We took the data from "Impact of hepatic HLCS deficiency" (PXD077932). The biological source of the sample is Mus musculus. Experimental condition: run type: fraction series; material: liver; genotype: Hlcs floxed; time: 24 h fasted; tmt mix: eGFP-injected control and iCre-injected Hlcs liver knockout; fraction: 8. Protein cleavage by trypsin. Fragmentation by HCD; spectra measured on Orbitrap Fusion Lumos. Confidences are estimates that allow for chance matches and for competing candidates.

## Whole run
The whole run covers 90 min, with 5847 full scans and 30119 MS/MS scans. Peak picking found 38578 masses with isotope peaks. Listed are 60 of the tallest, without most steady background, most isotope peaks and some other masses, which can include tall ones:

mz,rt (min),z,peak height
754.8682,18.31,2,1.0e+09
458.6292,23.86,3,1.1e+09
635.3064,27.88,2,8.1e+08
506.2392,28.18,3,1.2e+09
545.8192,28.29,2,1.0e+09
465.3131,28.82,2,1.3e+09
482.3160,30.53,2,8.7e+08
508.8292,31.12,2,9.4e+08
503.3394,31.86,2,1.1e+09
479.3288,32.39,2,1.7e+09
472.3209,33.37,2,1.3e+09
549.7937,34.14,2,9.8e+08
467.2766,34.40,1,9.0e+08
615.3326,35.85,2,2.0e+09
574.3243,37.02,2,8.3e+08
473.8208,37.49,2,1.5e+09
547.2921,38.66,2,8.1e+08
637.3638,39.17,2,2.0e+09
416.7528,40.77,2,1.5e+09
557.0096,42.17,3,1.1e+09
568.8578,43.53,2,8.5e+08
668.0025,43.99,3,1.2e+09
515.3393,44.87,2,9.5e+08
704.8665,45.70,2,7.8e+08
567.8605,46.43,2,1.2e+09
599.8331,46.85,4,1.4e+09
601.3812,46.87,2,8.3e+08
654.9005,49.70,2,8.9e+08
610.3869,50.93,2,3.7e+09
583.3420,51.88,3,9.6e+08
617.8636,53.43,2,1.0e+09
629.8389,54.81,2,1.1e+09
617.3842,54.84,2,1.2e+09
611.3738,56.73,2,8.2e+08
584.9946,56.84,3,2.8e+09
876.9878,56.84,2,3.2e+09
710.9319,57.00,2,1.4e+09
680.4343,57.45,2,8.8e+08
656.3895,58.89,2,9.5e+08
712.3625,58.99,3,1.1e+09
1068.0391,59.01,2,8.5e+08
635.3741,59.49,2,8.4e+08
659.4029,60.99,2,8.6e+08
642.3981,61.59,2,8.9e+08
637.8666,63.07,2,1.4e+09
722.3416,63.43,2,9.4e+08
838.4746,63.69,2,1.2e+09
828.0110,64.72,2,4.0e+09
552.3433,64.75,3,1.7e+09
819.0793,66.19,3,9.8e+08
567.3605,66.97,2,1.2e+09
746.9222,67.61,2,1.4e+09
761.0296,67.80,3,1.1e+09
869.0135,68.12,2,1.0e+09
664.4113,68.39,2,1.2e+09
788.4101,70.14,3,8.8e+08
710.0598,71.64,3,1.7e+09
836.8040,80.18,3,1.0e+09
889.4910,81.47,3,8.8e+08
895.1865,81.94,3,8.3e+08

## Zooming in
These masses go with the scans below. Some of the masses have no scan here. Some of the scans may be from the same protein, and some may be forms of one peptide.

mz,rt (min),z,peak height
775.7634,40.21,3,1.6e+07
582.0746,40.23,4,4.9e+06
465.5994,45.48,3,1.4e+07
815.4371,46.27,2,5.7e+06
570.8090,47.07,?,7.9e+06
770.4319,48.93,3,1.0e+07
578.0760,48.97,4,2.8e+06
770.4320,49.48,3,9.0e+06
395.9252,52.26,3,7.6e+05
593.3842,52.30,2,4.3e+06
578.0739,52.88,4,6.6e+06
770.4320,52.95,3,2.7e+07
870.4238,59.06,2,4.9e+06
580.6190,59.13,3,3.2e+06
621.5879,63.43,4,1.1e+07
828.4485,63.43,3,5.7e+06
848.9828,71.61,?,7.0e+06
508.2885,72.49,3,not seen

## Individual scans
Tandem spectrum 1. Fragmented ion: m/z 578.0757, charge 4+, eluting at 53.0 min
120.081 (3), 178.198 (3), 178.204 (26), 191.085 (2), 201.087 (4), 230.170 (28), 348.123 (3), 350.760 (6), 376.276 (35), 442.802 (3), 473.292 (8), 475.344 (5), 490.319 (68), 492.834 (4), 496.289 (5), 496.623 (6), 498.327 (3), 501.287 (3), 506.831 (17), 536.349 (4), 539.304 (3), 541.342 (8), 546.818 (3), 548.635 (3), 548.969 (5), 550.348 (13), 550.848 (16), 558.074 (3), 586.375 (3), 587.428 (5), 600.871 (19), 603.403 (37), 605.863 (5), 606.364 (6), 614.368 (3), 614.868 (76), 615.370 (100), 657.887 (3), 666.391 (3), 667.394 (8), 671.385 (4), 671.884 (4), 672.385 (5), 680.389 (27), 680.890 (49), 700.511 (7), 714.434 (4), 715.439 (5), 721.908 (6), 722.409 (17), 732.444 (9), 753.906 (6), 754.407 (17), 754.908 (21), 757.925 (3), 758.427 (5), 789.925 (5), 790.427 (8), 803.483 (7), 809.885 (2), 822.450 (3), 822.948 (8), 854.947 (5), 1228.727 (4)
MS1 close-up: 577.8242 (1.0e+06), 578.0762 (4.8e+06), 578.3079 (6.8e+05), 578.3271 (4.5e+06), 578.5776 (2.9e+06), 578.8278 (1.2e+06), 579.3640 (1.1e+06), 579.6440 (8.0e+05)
Proposed sequence: [TMT6plex]-K[TMT6plex]LPSQSEMM[Oxidation]AEINK[TMT6plex]
Reliability: 95%
Matched peaks:
120.081 3 unassigned
178.198 3 unassigned
178.204 26 unassigned
191.085 2 unassigned
201.087 4 int AE
230.170 28 cleaved tag
348.123 3 int SEM
350.760 6 b2++
376.276 35 y1
442.802 3 b4++
473.292 8 y2-NH3
475.344 5 unassigned
490.319 68 y2
492.834 4 unassigned
496.289 5 unassigned
496.623 6 unassigned
498.327 3 unassigned
501.287 3 unassigned
506.831 17 b5++
536.349 4 unassigned
539.304 3 unassigned
541.342 8 b6-H2O++
546.818 3 unassigned
548.635 3 unassigned
548.969 5 unassigned
550.348 13 b6++
550.848 16 b6++ iso1
558.074 3 unassigned
586.375 3 y3-NH3
587.428 5 b1
600.871 19 unassigned
603.403 37 y3
605.863 5 b7-H2O++
606.364 6 b7-H2O++ iso1
614.368 3 unassigned
614.868 76 b7++
615.370 100 b7++ iso1
657.887 3 unassigned
666.391 3 unassigned
667.394 8 unassigned
671.385 4 b8-H2O++
671.884 4 b8-H2O++ iso1
672.385 5 b8-H2O++ iso2
680.389 27 b8++
680.890 49 unassigned
700.511 7 b2
714.434 4 y4-H2O
715.439 5 unassigned
721.908 6 unassigned
722.409 17 unassigned
732.444 9 y4
753.906 6 b9++
754.407 17 unassigned
754.908 21 unassigned
757.925 3 unassigned
758.427 5 unassigned
789.925 5 unassigned
790.427 8 unassigned
803.483 7 y5
809.885 2 unassigned
822.450 3 unassigned
822.948 8 unassigned
854.947 5 unassigned
1228.727 4 b7

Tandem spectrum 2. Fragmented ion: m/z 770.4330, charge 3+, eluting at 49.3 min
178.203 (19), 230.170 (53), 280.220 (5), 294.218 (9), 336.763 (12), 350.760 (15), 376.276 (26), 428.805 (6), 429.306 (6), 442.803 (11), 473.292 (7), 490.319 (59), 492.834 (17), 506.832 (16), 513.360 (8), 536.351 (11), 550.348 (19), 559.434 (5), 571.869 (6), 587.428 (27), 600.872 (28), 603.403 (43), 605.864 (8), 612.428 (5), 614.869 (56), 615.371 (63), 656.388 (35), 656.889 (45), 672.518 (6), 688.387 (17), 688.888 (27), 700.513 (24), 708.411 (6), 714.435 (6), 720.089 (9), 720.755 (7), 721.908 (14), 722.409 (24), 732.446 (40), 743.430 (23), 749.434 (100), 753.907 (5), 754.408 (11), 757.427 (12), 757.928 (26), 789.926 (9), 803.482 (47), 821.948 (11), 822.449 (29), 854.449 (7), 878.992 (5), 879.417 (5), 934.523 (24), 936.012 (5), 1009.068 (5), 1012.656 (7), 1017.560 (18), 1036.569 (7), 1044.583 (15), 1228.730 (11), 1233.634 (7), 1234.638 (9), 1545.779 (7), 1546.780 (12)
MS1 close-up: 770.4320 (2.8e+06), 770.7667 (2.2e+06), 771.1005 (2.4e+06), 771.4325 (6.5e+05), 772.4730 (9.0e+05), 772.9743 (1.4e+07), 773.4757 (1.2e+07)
The same neutral mass as scan 1, at another charge, but 4 min earlier. A modification may sit on another residue here, which would move the fragments between the two sites. The peaks in common include scan 1's b7, b7++, b9++, y1, y2, y3, y4 and y5.
Proposed sequence: [TMT6plex]-K[TMT6plex]LPSQSEM[Oxidation]MAEINK[TMT6plex]
Reliability: 99%
Matched peaks:
178.203 19 unassigned
230.170 53 cleaved tag
280.220 5 unassigned
294.218 9 b1++
336.763 12 unassigned
350.760 15 b2++
376.276 26 y1
428.805 6 unassigned
429.306 6 unassigned
442.803 11 b4++
473.292 7 y2-NH3
490.319 59 y2
492.834 17 unassigned
506.832 16 b5++
513.360 8 unassigned
536.351 11 unassigned
550.348 19 b6++
559.434 5 a1
571.869 6 unassigned
587.428 27 b1
600.872 28 unassigned
603.403 43 y3
605.864 8 b7-H2O++
612.428 5 unassigned
614.869 56 b7++
615.371 63 b7++ iso1
656.388 35 unassigned
656.889 45 unassigned
672.518 6 a2
688.387 17 b8++
688.888 27 b8++ iso1
700.513 24 b2
708.411 6 unassigned
714.435 6 y4-H2O
720.089 9 unassigned
720.755 7 unassigned
721.908 14 unassigned
722.409 24 unassigned
732.446 40 y4
743.430 23 unassigned
749.434 100 unassigned
753.907 5 b9++
754.408 11 unassigned
757.427 12 unassigned
757.928 26 unassigned
789.926 9 unassigned
803.482 47 y5
821.948 11 unassigned
822.449 29 unassigned
854.449 7 unassigned
878.992 5 unassigned
879.417 5 unassigned
934.523 24 y6
936.012 5 unassigned
1009.068 5 unassigned
1012.656 7 b5
1017.560 18 y7-CH4SO
1036.569 7 unassigned
1044.583 15 unassigned
1228.730 11 b7
1233.634 7 y9-CH4SO
1234.638 9 y9-CH4SO iso1
1545.779 7 y12-CH4SO
1546.780 12 y12-CH4SO iso1

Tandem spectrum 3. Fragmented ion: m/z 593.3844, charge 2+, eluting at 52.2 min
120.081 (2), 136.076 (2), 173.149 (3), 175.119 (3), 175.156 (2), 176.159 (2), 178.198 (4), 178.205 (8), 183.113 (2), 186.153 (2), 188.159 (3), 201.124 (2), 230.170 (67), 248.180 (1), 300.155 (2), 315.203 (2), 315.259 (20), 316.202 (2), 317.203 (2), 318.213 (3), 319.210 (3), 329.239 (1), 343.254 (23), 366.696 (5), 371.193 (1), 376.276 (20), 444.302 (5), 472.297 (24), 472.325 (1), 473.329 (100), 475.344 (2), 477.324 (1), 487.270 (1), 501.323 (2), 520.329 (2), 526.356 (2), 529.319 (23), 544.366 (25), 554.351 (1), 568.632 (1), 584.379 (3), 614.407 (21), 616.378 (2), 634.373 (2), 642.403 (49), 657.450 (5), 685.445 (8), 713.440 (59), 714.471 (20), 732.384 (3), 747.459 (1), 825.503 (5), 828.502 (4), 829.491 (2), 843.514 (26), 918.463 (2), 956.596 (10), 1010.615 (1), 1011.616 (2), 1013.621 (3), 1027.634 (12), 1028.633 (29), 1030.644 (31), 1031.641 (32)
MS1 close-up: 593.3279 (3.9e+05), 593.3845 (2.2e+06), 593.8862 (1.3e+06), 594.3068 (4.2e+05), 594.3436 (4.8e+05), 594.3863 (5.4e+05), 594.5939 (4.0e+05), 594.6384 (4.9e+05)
Proposed sequence: [TMT6plex]-IEGLAPK[TMT6plex]
Reliability: 99%
Matched peaks:
120.081 2 unassigned
136.076 2 unassigned
173.149 3 unassigned
175.119 3 unassigned
175.156 2 unassigned
176.159 2 unassigned
178.198 4 unassigned
178.205 8 unassigned
183.113 2 unassigned
186.153 2 unassigned
188.159 3 unassigned
201.124 2 unassigned
230.170 67 cleaved tag
248.180 1 unassigned
300.155 2 int EGL
315.203 2 unassigned
315.259 20 a1
316.202 2 unassigned
317.203 2 unassigned
318.213 3 unassigned
319.210 3 unassigned
329.239 1 unassigned
343.254 23 b1
366.696 5 unassigned
371.193 1 int EGLA
376.276 20 y1
444.302 5 a2
472.297 24 b2
472.325 1 unassigned
473.329 100 y2
475.344 2 unassigned
477.324 1 unassigned
487.270 1 unassigned
501.323 2 a3
520.329 2 unassigned
526.356 2 y3-H2O
529.319 23 b3
544.366 25 y3
554.351 1 unassigned
568.632 1 unassigned
584.379 3 prec-H2O++
614.407 21 a4
616.378 2 unassigned
634.373 2 unassigned
642.403 49 b4
657.450 5 y4
685.445 8 a5
713.440 59 b5
714.471 20 y5
732.384 3 unassigned
747.459 1 unassigned
825.503 5 y6-H2O
828.502 4 unassigned
829.491 2 unassigned
843.514 26 y6
918.463 2 unassigned
956.596 10 unassigned
1010.615 1 unassigned
1011.616 2 unassigned
1013.621 3 unassigned
1027.634 12 unassigned
1028.633 29 unassigned
1030.644 31 unassigned
1031.641 32 unassigned

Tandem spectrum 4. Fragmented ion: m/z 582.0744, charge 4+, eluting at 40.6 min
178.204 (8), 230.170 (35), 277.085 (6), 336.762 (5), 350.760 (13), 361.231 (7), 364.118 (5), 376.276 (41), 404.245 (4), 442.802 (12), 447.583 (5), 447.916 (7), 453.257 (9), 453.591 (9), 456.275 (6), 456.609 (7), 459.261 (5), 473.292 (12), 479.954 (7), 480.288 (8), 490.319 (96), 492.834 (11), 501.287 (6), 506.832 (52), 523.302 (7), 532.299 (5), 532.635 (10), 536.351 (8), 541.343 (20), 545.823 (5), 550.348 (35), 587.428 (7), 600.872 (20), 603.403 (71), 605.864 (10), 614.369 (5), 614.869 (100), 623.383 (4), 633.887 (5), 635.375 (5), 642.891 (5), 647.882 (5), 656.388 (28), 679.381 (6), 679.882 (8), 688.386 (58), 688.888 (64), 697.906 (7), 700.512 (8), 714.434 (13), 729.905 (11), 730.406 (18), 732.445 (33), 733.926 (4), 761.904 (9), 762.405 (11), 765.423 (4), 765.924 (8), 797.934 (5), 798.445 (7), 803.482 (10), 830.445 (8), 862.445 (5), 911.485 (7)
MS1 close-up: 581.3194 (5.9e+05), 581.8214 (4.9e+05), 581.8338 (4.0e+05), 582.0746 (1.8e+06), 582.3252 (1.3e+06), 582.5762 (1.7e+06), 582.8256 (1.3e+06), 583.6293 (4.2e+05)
Against scan 2, the neutral mass is about 15.99 Da heavier. The peaks in common include that scan's b6++, b7++, b8++, y1, y2, y3, y4 and y5. Moved by the same mass, divided by the ion's charge: that scan's b9++ to 761.904.
Proposed sequence: [TMT6plex]-K[TMT6plex]LPSQSEM[Oxidation]M[Oxidation]AEINK[TMT6plex]
Reliability: 99%
Matched peaks:
178.204 8 unassigned
230.170 35 cleaved tag
277.085 6 int EM[Oxidation]
336.762 5 unassigned
350.760 13 b2++
361.231 7 unassigned
364.118 5 int SEM[Oxidation]
376.276 41 y1
404.245 4 unassigned
442.802 12 b4++
447.583 5 unassigned
447.916 7 unassigned
453.257 9 unassigned
453.591 9 unassigned
456.275 6 unassigned
456.609 7 unassigned
459.261 5 unassigned
473.292 12 y2-NH3
479.954 7 unassigned
480.288 8 unassigned
490.319 96 y2
492.834 11 unassigned
501.287 6 unassigned
506.832 52 b5++
523.302 7 unassigned
532.299 5 unassigned
532.635 10 unassigned
536.351 8 unassigned
541.343 20 b6-H2O++
545.823 5 unassigned
550.348 35 b6++
587.428 7 b1
600.872 20 unassigned
603.403 71 y3
605.864 10 b7-H2O++
614.369 5 unassigned
614.869 100 b7++
623.383 4 unassigned
633.887 5 unassigned
635.375 5 unassigned
642.891 5 unassigned
647.882 5 unassigned
656.388 28 unassigned
679.381 6 b8-H2O++
679.882 8 b8-H2O++ iso1
688.386 58 b8++
688.888 64 b8++ iso1
697.906 7 unassigned
700.512 8 b2
714.434 13 y4-H2O
729.905 11 unassigned
730.406 18 unassigned
732.445 33 y4
733.926 4 unassigned
761.904 9 b9++
762.405 11 b9++ iso1
765.423 4 unassigned
765.924 8 unassigned
797.934 5 unassigned
798.445 7 unassigned
803.482 10 y5
830.445 8 unassigned
862.445 5 unassigned
911.485 7 unassigned

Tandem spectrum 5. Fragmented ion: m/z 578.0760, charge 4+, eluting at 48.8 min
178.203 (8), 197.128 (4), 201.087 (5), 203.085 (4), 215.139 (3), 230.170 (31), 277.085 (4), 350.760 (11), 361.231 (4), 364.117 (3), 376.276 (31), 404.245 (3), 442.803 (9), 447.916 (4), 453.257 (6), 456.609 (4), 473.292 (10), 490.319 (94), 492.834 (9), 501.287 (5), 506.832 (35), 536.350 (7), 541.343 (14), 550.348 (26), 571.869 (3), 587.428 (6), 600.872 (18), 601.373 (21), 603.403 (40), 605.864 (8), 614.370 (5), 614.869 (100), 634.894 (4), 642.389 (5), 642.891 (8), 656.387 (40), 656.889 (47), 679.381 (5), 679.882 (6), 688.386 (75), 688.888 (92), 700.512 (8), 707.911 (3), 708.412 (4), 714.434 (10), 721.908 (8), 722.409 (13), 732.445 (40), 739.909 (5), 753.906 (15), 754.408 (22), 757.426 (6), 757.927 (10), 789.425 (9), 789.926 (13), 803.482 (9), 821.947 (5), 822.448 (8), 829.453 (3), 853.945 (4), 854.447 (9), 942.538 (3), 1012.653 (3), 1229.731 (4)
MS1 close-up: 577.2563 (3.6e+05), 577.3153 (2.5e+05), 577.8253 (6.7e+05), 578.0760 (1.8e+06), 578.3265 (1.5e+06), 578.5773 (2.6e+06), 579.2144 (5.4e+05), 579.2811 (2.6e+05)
Same precursor as scan 1, but 4 min earlier. A modification may sit on another residue here, which would move the fragments between the two sites. The peaks in common include that scan's b6++, b7++, b9++, y1, y2, y3, y4 and y5.
Proposed sequence: [TMT6plex]-K[TMT6plex]LPSQSEM[Oxidation]MAEINK[TMT6plex]
Reliability: 98%
Matched peaks:
178.203 8 unassigned
197.128 4 unassigned
201.087 5 int AE
203.085 4 int MA
215.139 3 unassigned
230.170 31 cleaved tag
277.085 4 int EM[Oxidation]
350.760 11 b2++
361.231 4 unassigned
364.117 3 int SEM[Oxidation]
376.276 31 y1
404.245 3 unassigned
442.803 9 b4++
447.916 4 unassigned
453.257 6 unassigned
456.609 4 unassigned
473.292 10 y2-NH3
490.319 94 y2
492.834 9 unassigned
501.287 5 unassigned
506.832 35 b5++
536.350 7 unassigned
541.343 14 b6-H2O++
550.348 26 b6++
571.869 3 unassigned
587.428 6 b1
600.872 18 unassigned
601.373 21 unassigned
603.403 40 y3
605.864 8 b7-H2O++
614.370 5 unassigned
614.869 100 b7++
634.894 4 unassigned
642.389 5 unassigned
642.891 8 unassigned
656.387 40 unassigned
656.889 47 unassigned
679.381 5 b8-H2O++
679.882 6 b8-H2O++ iso1
688.386 75 b8++
688.888 92 b8++ iso1
700.512 8 b2
707.911 3 unassigned
708.412 4 unassigned
714.434 10 y4-H2O
721.908 8 unassigned
722.409 13 unassigned
732.445 40 y4
739.909 5 unassigned
753.906 15 b9++
754.408 22 b9++ iso1
757.426 6 unassigned
757.927 10 unassigned
789.425 9 b10++
789.926 13 b10++ iso1
803.482 9 y5
821.947 5 unassigned
822.448 8 unassigned
829.453 3 unassigned
853.945 4 b11++
854.447 9 unassigned
942.538 3 unassigned
1012.653 3 b5
1229.731 4 unassigned

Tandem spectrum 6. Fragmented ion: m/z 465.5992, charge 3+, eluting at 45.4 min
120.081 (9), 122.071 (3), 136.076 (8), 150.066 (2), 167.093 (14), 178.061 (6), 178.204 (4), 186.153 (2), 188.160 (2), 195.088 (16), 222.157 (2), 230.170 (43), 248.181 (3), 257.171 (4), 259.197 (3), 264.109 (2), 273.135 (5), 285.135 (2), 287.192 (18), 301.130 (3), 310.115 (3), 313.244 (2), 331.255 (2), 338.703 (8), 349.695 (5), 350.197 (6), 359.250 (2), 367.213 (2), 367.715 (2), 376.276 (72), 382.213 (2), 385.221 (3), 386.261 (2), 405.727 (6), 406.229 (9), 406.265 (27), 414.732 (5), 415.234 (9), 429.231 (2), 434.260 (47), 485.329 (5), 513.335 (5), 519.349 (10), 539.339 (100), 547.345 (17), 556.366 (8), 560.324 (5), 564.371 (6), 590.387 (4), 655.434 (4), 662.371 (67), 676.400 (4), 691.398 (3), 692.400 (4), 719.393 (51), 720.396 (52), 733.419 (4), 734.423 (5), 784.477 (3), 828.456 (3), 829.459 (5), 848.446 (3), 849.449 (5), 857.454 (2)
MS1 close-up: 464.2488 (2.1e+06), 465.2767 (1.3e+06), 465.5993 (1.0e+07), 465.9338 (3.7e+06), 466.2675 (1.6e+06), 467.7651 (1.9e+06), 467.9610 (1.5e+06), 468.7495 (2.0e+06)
Proposed sequence: [TMT6plex]-GFIDGHYK[TMT6plex]
Reliability: 99%
Matched peaks:
120.081 9 imm F
122.071 3 unassigned
136.076 8 imm Y
150.066 2 unassigned
167.093 14 int GH-CO
178.061 6 unassigned
178.204 4 unassigned
186.153 2 unassigned
188.160 2 unassigned
195.088 16 int GH
222.157 2 unassigned
230.170 43 cleaved tag
248.181 3 unassigned
257.171 4 unassigned
259.197 3 a1
264.109 2 unassigned
273.135 5 int HY-CO
285.135 2 unassigned
287.192 18 b1
301.130 3 int HY
310.115 3 int DGH
313.244 2 unassigned
331.255 2 unassigned
338.703 8 y3++
349.695 5 unassigned
350.197 6 unassigned
359.250 2 y1-NH3
367.213 2 y4++
367.715 2 unassigned
376.276 72 y1
382.213 2 unassigned
385.221 3 unassigned
386.261 2 unassigned
405.727 6 unassigned
406.229 9 unassigned
406.265 27 a2
414.732 5 unassigned
415.234 9 unassigned
429.231 2 unassigned
434.260 47 b2
485.329 5 unassigned
513.335 5 unassigned
519.349 10 a3
539.339 100 y2
547.345 17 b3
556.366 8 unassigned
560.324 5 unassigned
564.371 6 unassigned
590.387 4 unassigned
655.434 4 unassigned
662.371 67 b4
676.400 4 y3
691.398 3 a5
692.400 4 unassigned
719.393 51 b5
720.396 52 unassigned
733.419 4 y4
734.423 5 unassigned
784.477 3 unassigned
828.456 3 unassigned
829.459 5 unassigned
848.446 3 y5
849.449 5 unassigned
857.454 2 unassigned

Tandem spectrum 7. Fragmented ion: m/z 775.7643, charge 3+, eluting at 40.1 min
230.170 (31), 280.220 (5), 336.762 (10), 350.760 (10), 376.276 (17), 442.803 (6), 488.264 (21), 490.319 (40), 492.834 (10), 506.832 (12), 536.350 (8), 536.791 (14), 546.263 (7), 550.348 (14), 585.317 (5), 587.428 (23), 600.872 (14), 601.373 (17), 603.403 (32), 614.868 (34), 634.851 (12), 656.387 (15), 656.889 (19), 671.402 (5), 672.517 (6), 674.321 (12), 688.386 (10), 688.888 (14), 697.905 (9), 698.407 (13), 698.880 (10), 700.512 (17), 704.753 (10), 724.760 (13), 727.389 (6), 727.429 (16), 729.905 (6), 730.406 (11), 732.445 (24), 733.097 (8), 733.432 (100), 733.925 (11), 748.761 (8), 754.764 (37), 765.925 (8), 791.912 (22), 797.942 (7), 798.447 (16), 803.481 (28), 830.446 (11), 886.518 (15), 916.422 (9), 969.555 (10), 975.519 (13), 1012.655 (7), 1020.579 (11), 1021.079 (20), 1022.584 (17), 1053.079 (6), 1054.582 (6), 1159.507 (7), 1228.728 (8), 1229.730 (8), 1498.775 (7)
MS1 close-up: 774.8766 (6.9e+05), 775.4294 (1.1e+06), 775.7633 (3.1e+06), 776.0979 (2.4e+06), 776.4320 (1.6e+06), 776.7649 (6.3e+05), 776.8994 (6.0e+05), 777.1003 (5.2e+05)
Same neutral mass as scan 4, at another charge and at about the same time. Recurring here: that scan's b6++, b7++, b8++, y1, y2, y3, y4 and y5.
Proposed sequence: [TMT6plex]-K[TMT6plex]LPSQSEM[Oxidation]M[Oxidation]AEINK[TMT6plex]
Reliability: 99%
Matched peaks:
230.170 31 cleaved tag
280.220 5 unassigned
336.762 10 unassigned
350.760 10 b2++
376.276 17 y1
442.803 6 b4++
488.264 21 unassigned
490.319 40 y2
492.834 10 unassigned
506.832 12 b5++
536.350 8 unassigned
536.791 14 unassigned
546.263 7 unassigned
550.348 14 b6++
585.317 5 unassigned
587.428 23 b1
600.872 14 unassigned
601.373 17 unassigned
603.403 32 y3
614.868 34 b7++
634.851 12 unassigned
656.387 15 unassigned
656.889 19 unassigned
671.402 5 unassigned
672.517 6 a2
674.321 12 unassigned
688.386 10 b8++
688.888 14 b8++ iso1
697.905 9 unassigned
698.407 13 unassigned
698.880 10 unassigned
700.512 17 b2
704.753 10 unassigned
724.760 13 unassigned
727.389 6 unassigned
727.429 16 unassigned
729.905 6 unassigned
730.406 11 unassigned
732.445 24 y4
733.097 8 unassigned
733.432 100 unassigned
733.925 11 unassigned
748.761 8 unassigned
754.764 37 unassigned
765.925 8 unassigned
791.912 22 unassigned
797.942 7 unassigned
798.447 16 unassigned
803.481 28 y5
830.446 11 unassigned
886.518 15 y6-CH4SO
916.422 9 unassigned
969.555 10 unassigned
975.519 13 unassigned
1012.655 7 b5
1020.579 11 unassigned
1021.079 20 unassigned
1022.584 17 unassigned
1053.079 6 unassigned
1054.582 6 unassigned
1159.507 7 unassigned
1228.728 8 b7
1229.730 8 b7 iso1
1498.775 7 unassigned

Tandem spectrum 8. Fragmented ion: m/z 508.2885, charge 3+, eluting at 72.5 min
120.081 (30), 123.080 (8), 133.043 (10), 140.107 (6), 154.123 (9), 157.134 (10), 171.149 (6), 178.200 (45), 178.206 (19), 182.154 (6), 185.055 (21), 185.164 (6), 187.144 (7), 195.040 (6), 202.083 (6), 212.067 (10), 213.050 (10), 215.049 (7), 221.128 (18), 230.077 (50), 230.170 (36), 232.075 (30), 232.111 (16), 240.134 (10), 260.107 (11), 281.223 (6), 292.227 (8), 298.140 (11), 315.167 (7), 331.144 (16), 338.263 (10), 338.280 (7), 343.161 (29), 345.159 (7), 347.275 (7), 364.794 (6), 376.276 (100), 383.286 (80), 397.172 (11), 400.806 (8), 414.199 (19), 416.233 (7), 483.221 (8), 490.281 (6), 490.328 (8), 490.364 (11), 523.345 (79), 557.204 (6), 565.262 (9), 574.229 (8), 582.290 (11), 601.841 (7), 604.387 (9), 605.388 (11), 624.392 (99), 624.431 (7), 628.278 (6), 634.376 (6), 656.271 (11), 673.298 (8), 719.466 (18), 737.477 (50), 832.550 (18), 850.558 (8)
Proposed sequence: DNIAC[Carbamidomethyl]VILTFK[TMT6plex]
Reliability: 99%
Matched peaks:
120.081 30 imm F
123.080 8 unassigned
133.043 10 imm C(cam)
140.107 6 unassigned
154.123 9 unassigned
157.134 10 unassigned
171.149 6 unassigned
178.200 45 unassigned
178.206 19 unassigned
182.154 6 unassigned
185.055 21 unassigned
185.164 6 unassigned
187.144 7 unassigned
195.040 6 unassigned
202.083 6 a2
212.067 10 b2-H2O
213.050 10 b2-NH3
215.049 7 unassigned
221.128 18 unassigned
230.077 50 b2
230.170 36 cleaved tag
232.075 30 int AC[Carbamidomethyl]
232.111 16 int C[Carbamidomethyl]V-CO
240.134 10 unassigned
260.107 11 int C[Carbamidomethyl]V
281.223 6 unassigned
292.227 8 unassigned
298.140 11 unassigned
315.167 7 a3
331.144 16 int AC[Carbamidomethyl]V
338.263 10 unassigned
338.280 7 unassigned
343.161 29 b3
345.159 7 int IAC[Carbamidomethyl]
347.275 7 unassigned
364.794 6 unassigned
376.276 100 y1
383.286 80 unassigned
397.172 11 b4-NH3
400.806 8 unassigned
414.199 19 b4
416.233 7 unassigned
483.221 8 unassigned
490.281 6 unassigned
490.328 8 unassigned
490.364 11 unassigned
523.345 79 y2
557.204 6 b5-NH3
565.262 9 unassigned
574.229 8 b5
582.290 11 unassigned
601.841 7 unassigned
604.387 9 unassigned
605.388 11 unassigned
624.392 99 y3
624.431 7 unassigned
628.278 6 unassigned
634.376 6 unassigned
656.271 11 b6-NH3
673.298 8 b6
719.466 18 y4-H2O
737.477 50 y4
832.550 18 y5-H2O
850.558 8 y5

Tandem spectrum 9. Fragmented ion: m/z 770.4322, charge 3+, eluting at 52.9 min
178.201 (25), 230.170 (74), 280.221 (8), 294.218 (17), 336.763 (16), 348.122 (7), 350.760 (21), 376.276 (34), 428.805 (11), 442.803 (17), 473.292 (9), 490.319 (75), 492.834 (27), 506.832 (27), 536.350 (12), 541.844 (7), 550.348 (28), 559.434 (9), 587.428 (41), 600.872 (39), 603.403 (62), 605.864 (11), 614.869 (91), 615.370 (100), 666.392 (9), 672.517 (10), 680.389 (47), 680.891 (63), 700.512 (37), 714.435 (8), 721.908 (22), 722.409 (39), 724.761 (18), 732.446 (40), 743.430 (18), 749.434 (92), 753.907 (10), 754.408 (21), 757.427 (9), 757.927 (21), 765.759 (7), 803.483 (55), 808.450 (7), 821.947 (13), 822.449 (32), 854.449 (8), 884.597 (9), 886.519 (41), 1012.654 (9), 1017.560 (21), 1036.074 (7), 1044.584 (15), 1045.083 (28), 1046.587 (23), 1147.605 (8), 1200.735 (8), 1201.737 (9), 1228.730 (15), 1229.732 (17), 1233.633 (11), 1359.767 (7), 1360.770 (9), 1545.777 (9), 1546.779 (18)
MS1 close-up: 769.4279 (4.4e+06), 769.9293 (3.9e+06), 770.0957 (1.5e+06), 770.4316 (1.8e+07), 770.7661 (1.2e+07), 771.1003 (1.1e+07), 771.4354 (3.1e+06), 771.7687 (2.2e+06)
Same neutral mass as scan 5, at another charge, but 4 min later. A modification may sit on another residue here, which would move the fragments between the two sites. Shared peaks include scan 5's b6++, b7++, b9++, y1, y2, y3, y4 and y5.
Proposed sequence: [TMT6plex]-K[TMT6plex]LPSQSEMM[Oxidation]AEINK[TMT6plex]
Reliability: 98%
Matched peaks:
178.201 25 unassigned
230.170 74 cleaved tag
280.221 8 unassigned
294.218 17 b1++
336.763 16 unassigned
348.122 7 int SEM
350.760 21 b2++
376.276 34 y1
428.805 11 unassigned
442.803 17 b4++
473.292 9 y2-NH3
490.319 75 y2
492.834 27 unassigned
506.832 27 b5++
536.350 12 unassigned
541.844 7 unassigned
550.348 28 b6++
559.434 9 a1
587.428 41 b1
600.872 39 unassigned
603.403 62 y3
605.864 11 b7-H2O++
614.869 91 b7++
615.370 100 b7++ iso1
666.392 9 unassigned
672.517 10 a2
680.389 47 b8++
680.891 63 b8++ iso1
700.512 37 b2
714.435 8 y4-H2O
721.908 22 unassigned
722.409 39 unassigned
724.761 18 unassigned
732.446 40 y4
743.430 18 unassigned
749.434 92 unassigned
753.907 10 b9++
754.408 21 unassigned
757.427 9 unassigned
757.927 21 unassigned
765.759 7 unassigned
803.483 55 y5
808.450 7 unassigned
821.947 13 unassigned
822.449 32 unassigned
854.449 8 unassigned
884.597 9 b4
886.519 41 y6-CH4SO
1012.654 9 b5
1017.560 21 y7-CH4SO
1036.074 7 unassigned
1044.584 15 unassigned
1045.083 28 unassigned
1046.587 23 unassigned
1147.605 8 unassigned
1200.735 8 a7
1201.737 9 a7 iso1
1228.730 15 b7
1229.732 17 b7 iso1
1233.633 11 y9-CH4SO
1359.767 7 b8
1360.770 9 b8 iso1
1545.777 9 y12-CH4SO
1546.779 18 unassigned

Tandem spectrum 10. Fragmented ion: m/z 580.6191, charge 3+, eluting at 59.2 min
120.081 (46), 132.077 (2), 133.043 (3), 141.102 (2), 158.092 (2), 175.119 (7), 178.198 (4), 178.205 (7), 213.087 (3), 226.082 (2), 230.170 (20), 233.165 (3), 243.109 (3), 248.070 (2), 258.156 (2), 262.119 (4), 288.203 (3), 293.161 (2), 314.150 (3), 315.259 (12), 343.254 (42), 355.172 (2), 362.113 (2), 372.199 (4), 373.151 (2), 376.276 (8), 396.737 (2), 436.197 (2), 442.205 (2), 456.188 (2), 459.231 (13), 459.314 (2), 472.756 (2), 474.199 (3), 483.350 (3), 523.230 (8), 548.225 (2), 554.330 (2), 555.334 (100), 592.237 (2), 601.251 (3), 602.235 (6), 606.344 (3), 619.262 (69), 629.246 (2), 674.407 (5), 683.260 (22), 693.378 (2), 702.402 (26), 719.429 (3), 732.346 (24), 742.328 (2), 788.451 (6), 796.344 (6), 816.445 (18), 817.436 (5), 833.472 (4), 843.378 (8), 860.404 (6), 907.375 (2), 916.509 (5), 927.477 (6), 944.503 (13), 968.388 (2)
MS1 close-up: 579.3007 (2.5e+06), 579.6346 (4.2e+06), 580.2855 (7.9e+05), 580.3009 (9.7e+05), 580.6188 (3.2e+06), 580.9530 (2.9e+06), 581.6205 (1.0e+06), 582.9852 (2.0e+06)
Proposed sequence: [TMT6plex]-LPDFNQIC[Carbamidomethyl]SNM[Oxidation]R
Reliability: 99%
Matched peaks:
120.081 46 imm F
132.077 2 unassigned
133.043 3 imm C(cam)
141.102 2 unassigned
158.092 2 y1-NH3
175.119 7 y1
178.198 4 unassigned
178.205 7 unassigned
213.087 3 int PD
226.082 2 unassigned
230.170 20 cleaved tag
233.165 3 unassigned
243.109 3 int NQ
248.070 2 int C[Carbamidomethyl]S
258.156 2 y2-CH4SO
262.119 4 y4++
288.203 3 unassigned
293.161 2 unassigned
314.150 3 unassigned
315.259 12 a1
343.254 42 b1
355.172 2 unassigned
362.113 2 int C[Carbamidomethyl]SN
372.199 4 y3-CH4SO
373.151 2 unassigned
376.276 8 unassigned
396.737 2 unassigned
436.197 2 y3
442.205 2 unassigned
456.188 2 unassigned
459.231 13 y4-CH4SO
459.314 2 unassigned
472.756 2 unassigned
474.199 3 int PDFN
483.350 3 unassigned
523.230 8 y4
548.225 2 unassigned
554.330 2 unassigned
555.334 100 b3
592.237 2 unassigned
601.251 3 unassigned
602.235 6 unassigned
606.344 3 unassigned
619.262 69 y5-CH4SO
629.246 2 unassigned
674.407 5 a4
683.260 22 y5
693.378 2 unassigned
702.402 26 b4
719.429 3 unassigned
732.346 24 y6-CH4SO
742.328 2 unassigned
788.451 6 a5
796.344 6 y6
816.445 18 b5
817.436 5 unassigned
833.472 4 unassigned
843.378 8 unassigned
860.404 6 y7-CH4SO
907.375 2 y7-NH3
916.509 5 a6
927.477 6 b6-NH3
944.503 13 b6
968.388 2 unassigned

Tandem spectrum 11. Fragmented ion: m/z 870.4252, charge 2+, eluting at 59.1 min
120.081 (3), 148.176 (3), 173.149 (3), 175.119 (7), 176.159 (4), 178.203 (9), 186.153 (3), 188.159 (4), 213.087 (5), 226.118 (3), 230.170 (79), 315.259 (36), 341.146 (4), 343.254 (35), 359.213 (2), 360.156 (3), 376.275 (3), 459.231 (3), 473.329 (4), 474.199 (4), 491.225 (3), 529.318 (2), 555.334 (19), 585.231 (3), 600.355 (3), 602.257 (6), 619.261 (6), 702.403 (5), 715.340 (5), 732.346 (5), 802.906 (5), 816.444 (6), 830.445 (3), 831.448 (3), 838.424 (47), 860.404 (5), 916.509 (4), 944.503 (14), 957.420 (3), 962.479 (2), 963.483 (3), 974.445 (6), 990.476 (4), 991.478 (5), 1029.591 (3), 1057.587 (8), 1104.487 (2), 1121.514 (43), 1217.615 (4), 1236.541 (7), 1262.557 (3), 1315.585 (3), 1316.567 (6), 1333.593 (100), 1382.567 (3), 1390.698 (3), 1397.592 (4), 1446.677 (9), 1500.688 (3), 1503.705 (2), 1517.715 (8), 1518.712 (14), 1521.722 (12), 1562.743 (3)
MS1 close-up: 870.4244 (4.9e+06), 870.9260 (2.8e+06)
Same neutral mass as scan 10, in a different charge state and at about the same time. The peaks in common include scan 10's b1, b3, b4, b5, b6 and y1.
Proposed sequence: [TMT6plex]-LPDFNQIC[Carbamidomethyl]SNM[Oxidation]R
Reliability: 99%
Matched peaks:
120.081 3 imm F
148.176 3 unassigned
173.149 3 unassigned
175.119 7 y1
176.159 4 unassigned
178.203 9 unassigned
186.153 3 unassigned
188.159 4 unassigned
213.087 5 unassigned
226.118 3 unassigned
230.170 79 cleaved tag
315.259 36 a1
341.146 4 unassigned
343.254 35 b1
359.213 2 unassigned
360.156 3 int PDF
376.275 3 unassigned
459.231 3 y4-CH4SO
473.329 4 unassigned
474.199 4 int PDFN
491.225 3 unassigned
529.318 2 unassigned
555.334 19 b3
585.231 3 unassigned
600.355 3 unassigned
602.257 6 int PDFNQ
619.261 6 y5-CH4SO
702.403 5 b4
715.340 5 int PDFNQI
732.346 5 y6-CH4SO
802.906 5 unassigned
816.444 6 b5
830.445 3 unassigned
831.448 3 unassigned
838.424 47 prec-CH4SO++
860.404 5 y7-CH4SO
916.509 4 a6
944.503 14 b6
957.420 3 unassigned
962.479 2 unassigned
963.483 3 unassigned
974.445 6 y8-CH4SO
990.476 4 unassigned
991.478 5 unassigned
1029.591 3 a7
1057.587 8 b7
1104.487 2 unassigned
1121.514 43 y9-CH4SO
1217.615 4 b8
1236.541 7 y10-CH4SO
1262.557 3 unassigned
1315.585 3 unassigned
1316.567 6 unassigned
1333.593 100 y11-CH4SO
1382.567 3 unassigned
1390.698 3 unassigned
1397.592 4 y11
1446.677 9 unassigned
1500.688 3 unassigned
1503.705 2 unassigned
1517.715 8 unassigned
1518.712 14 unassigned
1521.722 12 unassigned
1562.743 3 unassigned

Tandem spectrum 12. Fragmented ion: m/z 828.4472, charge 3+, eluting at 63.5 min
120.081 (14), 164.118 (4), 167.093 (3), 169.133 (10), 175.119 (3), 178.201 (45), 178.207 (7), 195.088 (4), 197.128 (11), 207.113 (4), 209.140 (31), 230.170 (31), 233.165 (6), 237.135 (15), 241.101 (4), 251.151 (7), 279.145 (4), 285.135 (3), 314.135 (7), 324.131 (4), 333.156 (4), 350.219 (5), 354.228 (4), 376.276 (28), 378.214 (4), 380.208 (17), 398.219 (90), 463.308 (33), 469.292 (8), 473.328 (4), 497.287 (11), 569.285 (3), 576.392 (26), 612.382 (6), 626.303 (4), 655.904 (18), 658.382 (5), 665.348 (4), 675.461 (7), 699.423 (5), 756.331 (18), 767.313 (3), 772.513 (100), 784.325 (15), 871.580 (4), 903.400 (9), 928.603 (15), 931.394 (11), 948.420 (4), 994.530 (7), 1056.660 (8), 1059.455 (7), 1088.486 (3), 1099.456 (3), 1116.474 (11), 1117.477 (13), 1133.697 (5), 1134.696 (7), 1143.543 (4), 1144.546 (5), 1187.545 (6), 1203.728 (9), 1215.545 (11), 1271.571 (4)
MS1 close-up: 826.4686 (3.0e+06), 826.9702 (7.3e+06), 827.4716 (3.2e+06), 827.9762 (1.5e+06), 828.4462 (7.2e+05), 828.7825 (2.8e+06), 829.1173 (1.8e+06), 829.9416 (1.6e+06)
Proposed sequence: FLHVPDTFEGHFQGVPVISK[TMT6plex]
Reliability: 99%
Matched peaks:
120.081 14 imm F
164.118 4 unassigned
167.093 3 int GH-CO
169.133 10 int VP-CO
175.119 3 unassigned
178.201 45 unassigned
178.207 7 unassigned
195.088 4 int GH
197.128 11 int VP
207.113 4 unassigned
209.140 31 int HV-CO
230.170 31 cleaved tag
233.165 6 a2
237.135 15 int HV
241.101 4 unassigned
251.151 7 int LH
279.145 4 unassigned
285.135 3 int HF
314.135 7 int PDT
324.131 4 int EGH
333.156 4 int FQG
350.219 5 int LHV
354.228 4 unassigned
376.276 28 y1
378.214 4 unassigned
380.208 17 b3-H2O
398.219 90 b3
463.308 33 y2
469.292 8 a4
473.328 4 unassigned
497.287 11 b4
569.285 3 unassigned
576.392 26 y3
612.382 6 unassigned
626.303 4 unassigned
655.904 18 unassigned
658.382 5 unassigned
665.348 4 unassigned
675.461 7 y4
699.423 5 unassigned
756.331 18 unassigned
767.313 3 unassigned
772.513 100 y5
784.325 15 unassigned
871.580 4 y6
903.400 9 unassigned
928.603 15 y7
931.394 11 unassigned
948.420 4 unassigned
994.530 7 unassigned
1056.660 8 y8
1059.455 7 unassigned
1088.486 3 unassigned
1099.456 3 unassigned
1116.474 11 unassigned
1117.477 13 unassigned
1133.697 5 unassigned
1134.696 7 unassigned
1143.543 4 b10
1144.546 5 b10 iso1
1187.545 6 unassigned
1203.728 9 y9
1215.545 11 unassigned
1271.571 4 unassigned

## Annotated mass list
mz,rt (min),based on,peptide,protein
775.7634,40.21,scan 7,[TMT6plex]-K[TMT6plex]LPSQSEM[Oxidation]M[Oxidation]AEINK[TMT6plex],Fmo5
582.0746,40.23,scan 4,[TMT6plex]-K[TMT6plex]LPSQSEM[Oxidation]M[Oxidation]AEINK[TMT6plex],Fmo5
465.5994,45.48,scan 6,[TMT6plex]-GFIDGHYK[TMT6plex],Itih2
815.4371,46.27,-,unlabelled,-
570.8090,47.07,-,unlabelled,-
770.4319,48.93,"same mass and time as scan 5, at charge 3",[TMT6plex]-K[TMT6plex]LPSQSEM[Oxidation]MAEINK[TMT6plex],Fmo5
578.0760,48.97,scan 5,[TMT6plex]-K[TMT6plex]LPSQSEM[Oxidation]MAEINK[TMT6plex],Fmo5
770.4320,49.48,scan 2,[TMT6plex]-K[TMT6plex]LPSQSEM[Oxidation]MAEINK[TMT6plex],Fmo5
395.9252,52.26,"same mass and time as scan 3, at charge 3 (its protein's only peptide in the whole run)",[TMT6plex]-IEGLAPK[TMT6plex],Tomm5 (or a close relative) (rests on one peptide)
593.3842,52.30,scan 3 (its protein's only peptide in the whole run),[TMT6plex]-IEGLAPK[TMT6plex],Tomm5 (or a close relative) (rests on one peptide)
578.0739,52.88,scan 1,[TMT6plex]-K[TMT6plex]LPSQSEMM[Oxidation]AEINK[TMT6plex],Fmo5
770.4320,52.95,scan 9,[TMT6plex]-K[TMT6plex]LPSQSEMM[Oxidation]AEINK[TMT6plex],Fmo5
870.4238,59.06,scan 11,[TMT6plex]-LPDFNQIC[Carbamidomethyl]SNM[Oxidation]R,Pmpcb
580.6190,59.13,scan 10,[TMT6plex]-LPDFNQIC[Carbamidomethyl]SNM[Oxidation]R,Pmpcb
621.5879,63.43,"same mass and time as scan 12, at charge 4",FLHVPDTFEGHFQGVPVISK[TMT6plex],Itih2
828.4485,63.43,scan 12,FLHVPDTFEGHFQGVPVISK[TMT6plex],Itih2
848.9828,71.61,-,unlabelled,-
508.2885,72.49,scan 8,DNIAC[Carbamidomethyl]VILTFK[TMT6plex],G6pdx

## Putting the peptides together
- Scans 6 and 12: 2 peptides of Inter-alpha-trypsin inhibitor heavy chain H2 (Itih2, Q61703). These scans cover residues 223-242 and 925-932 of its 946 residues.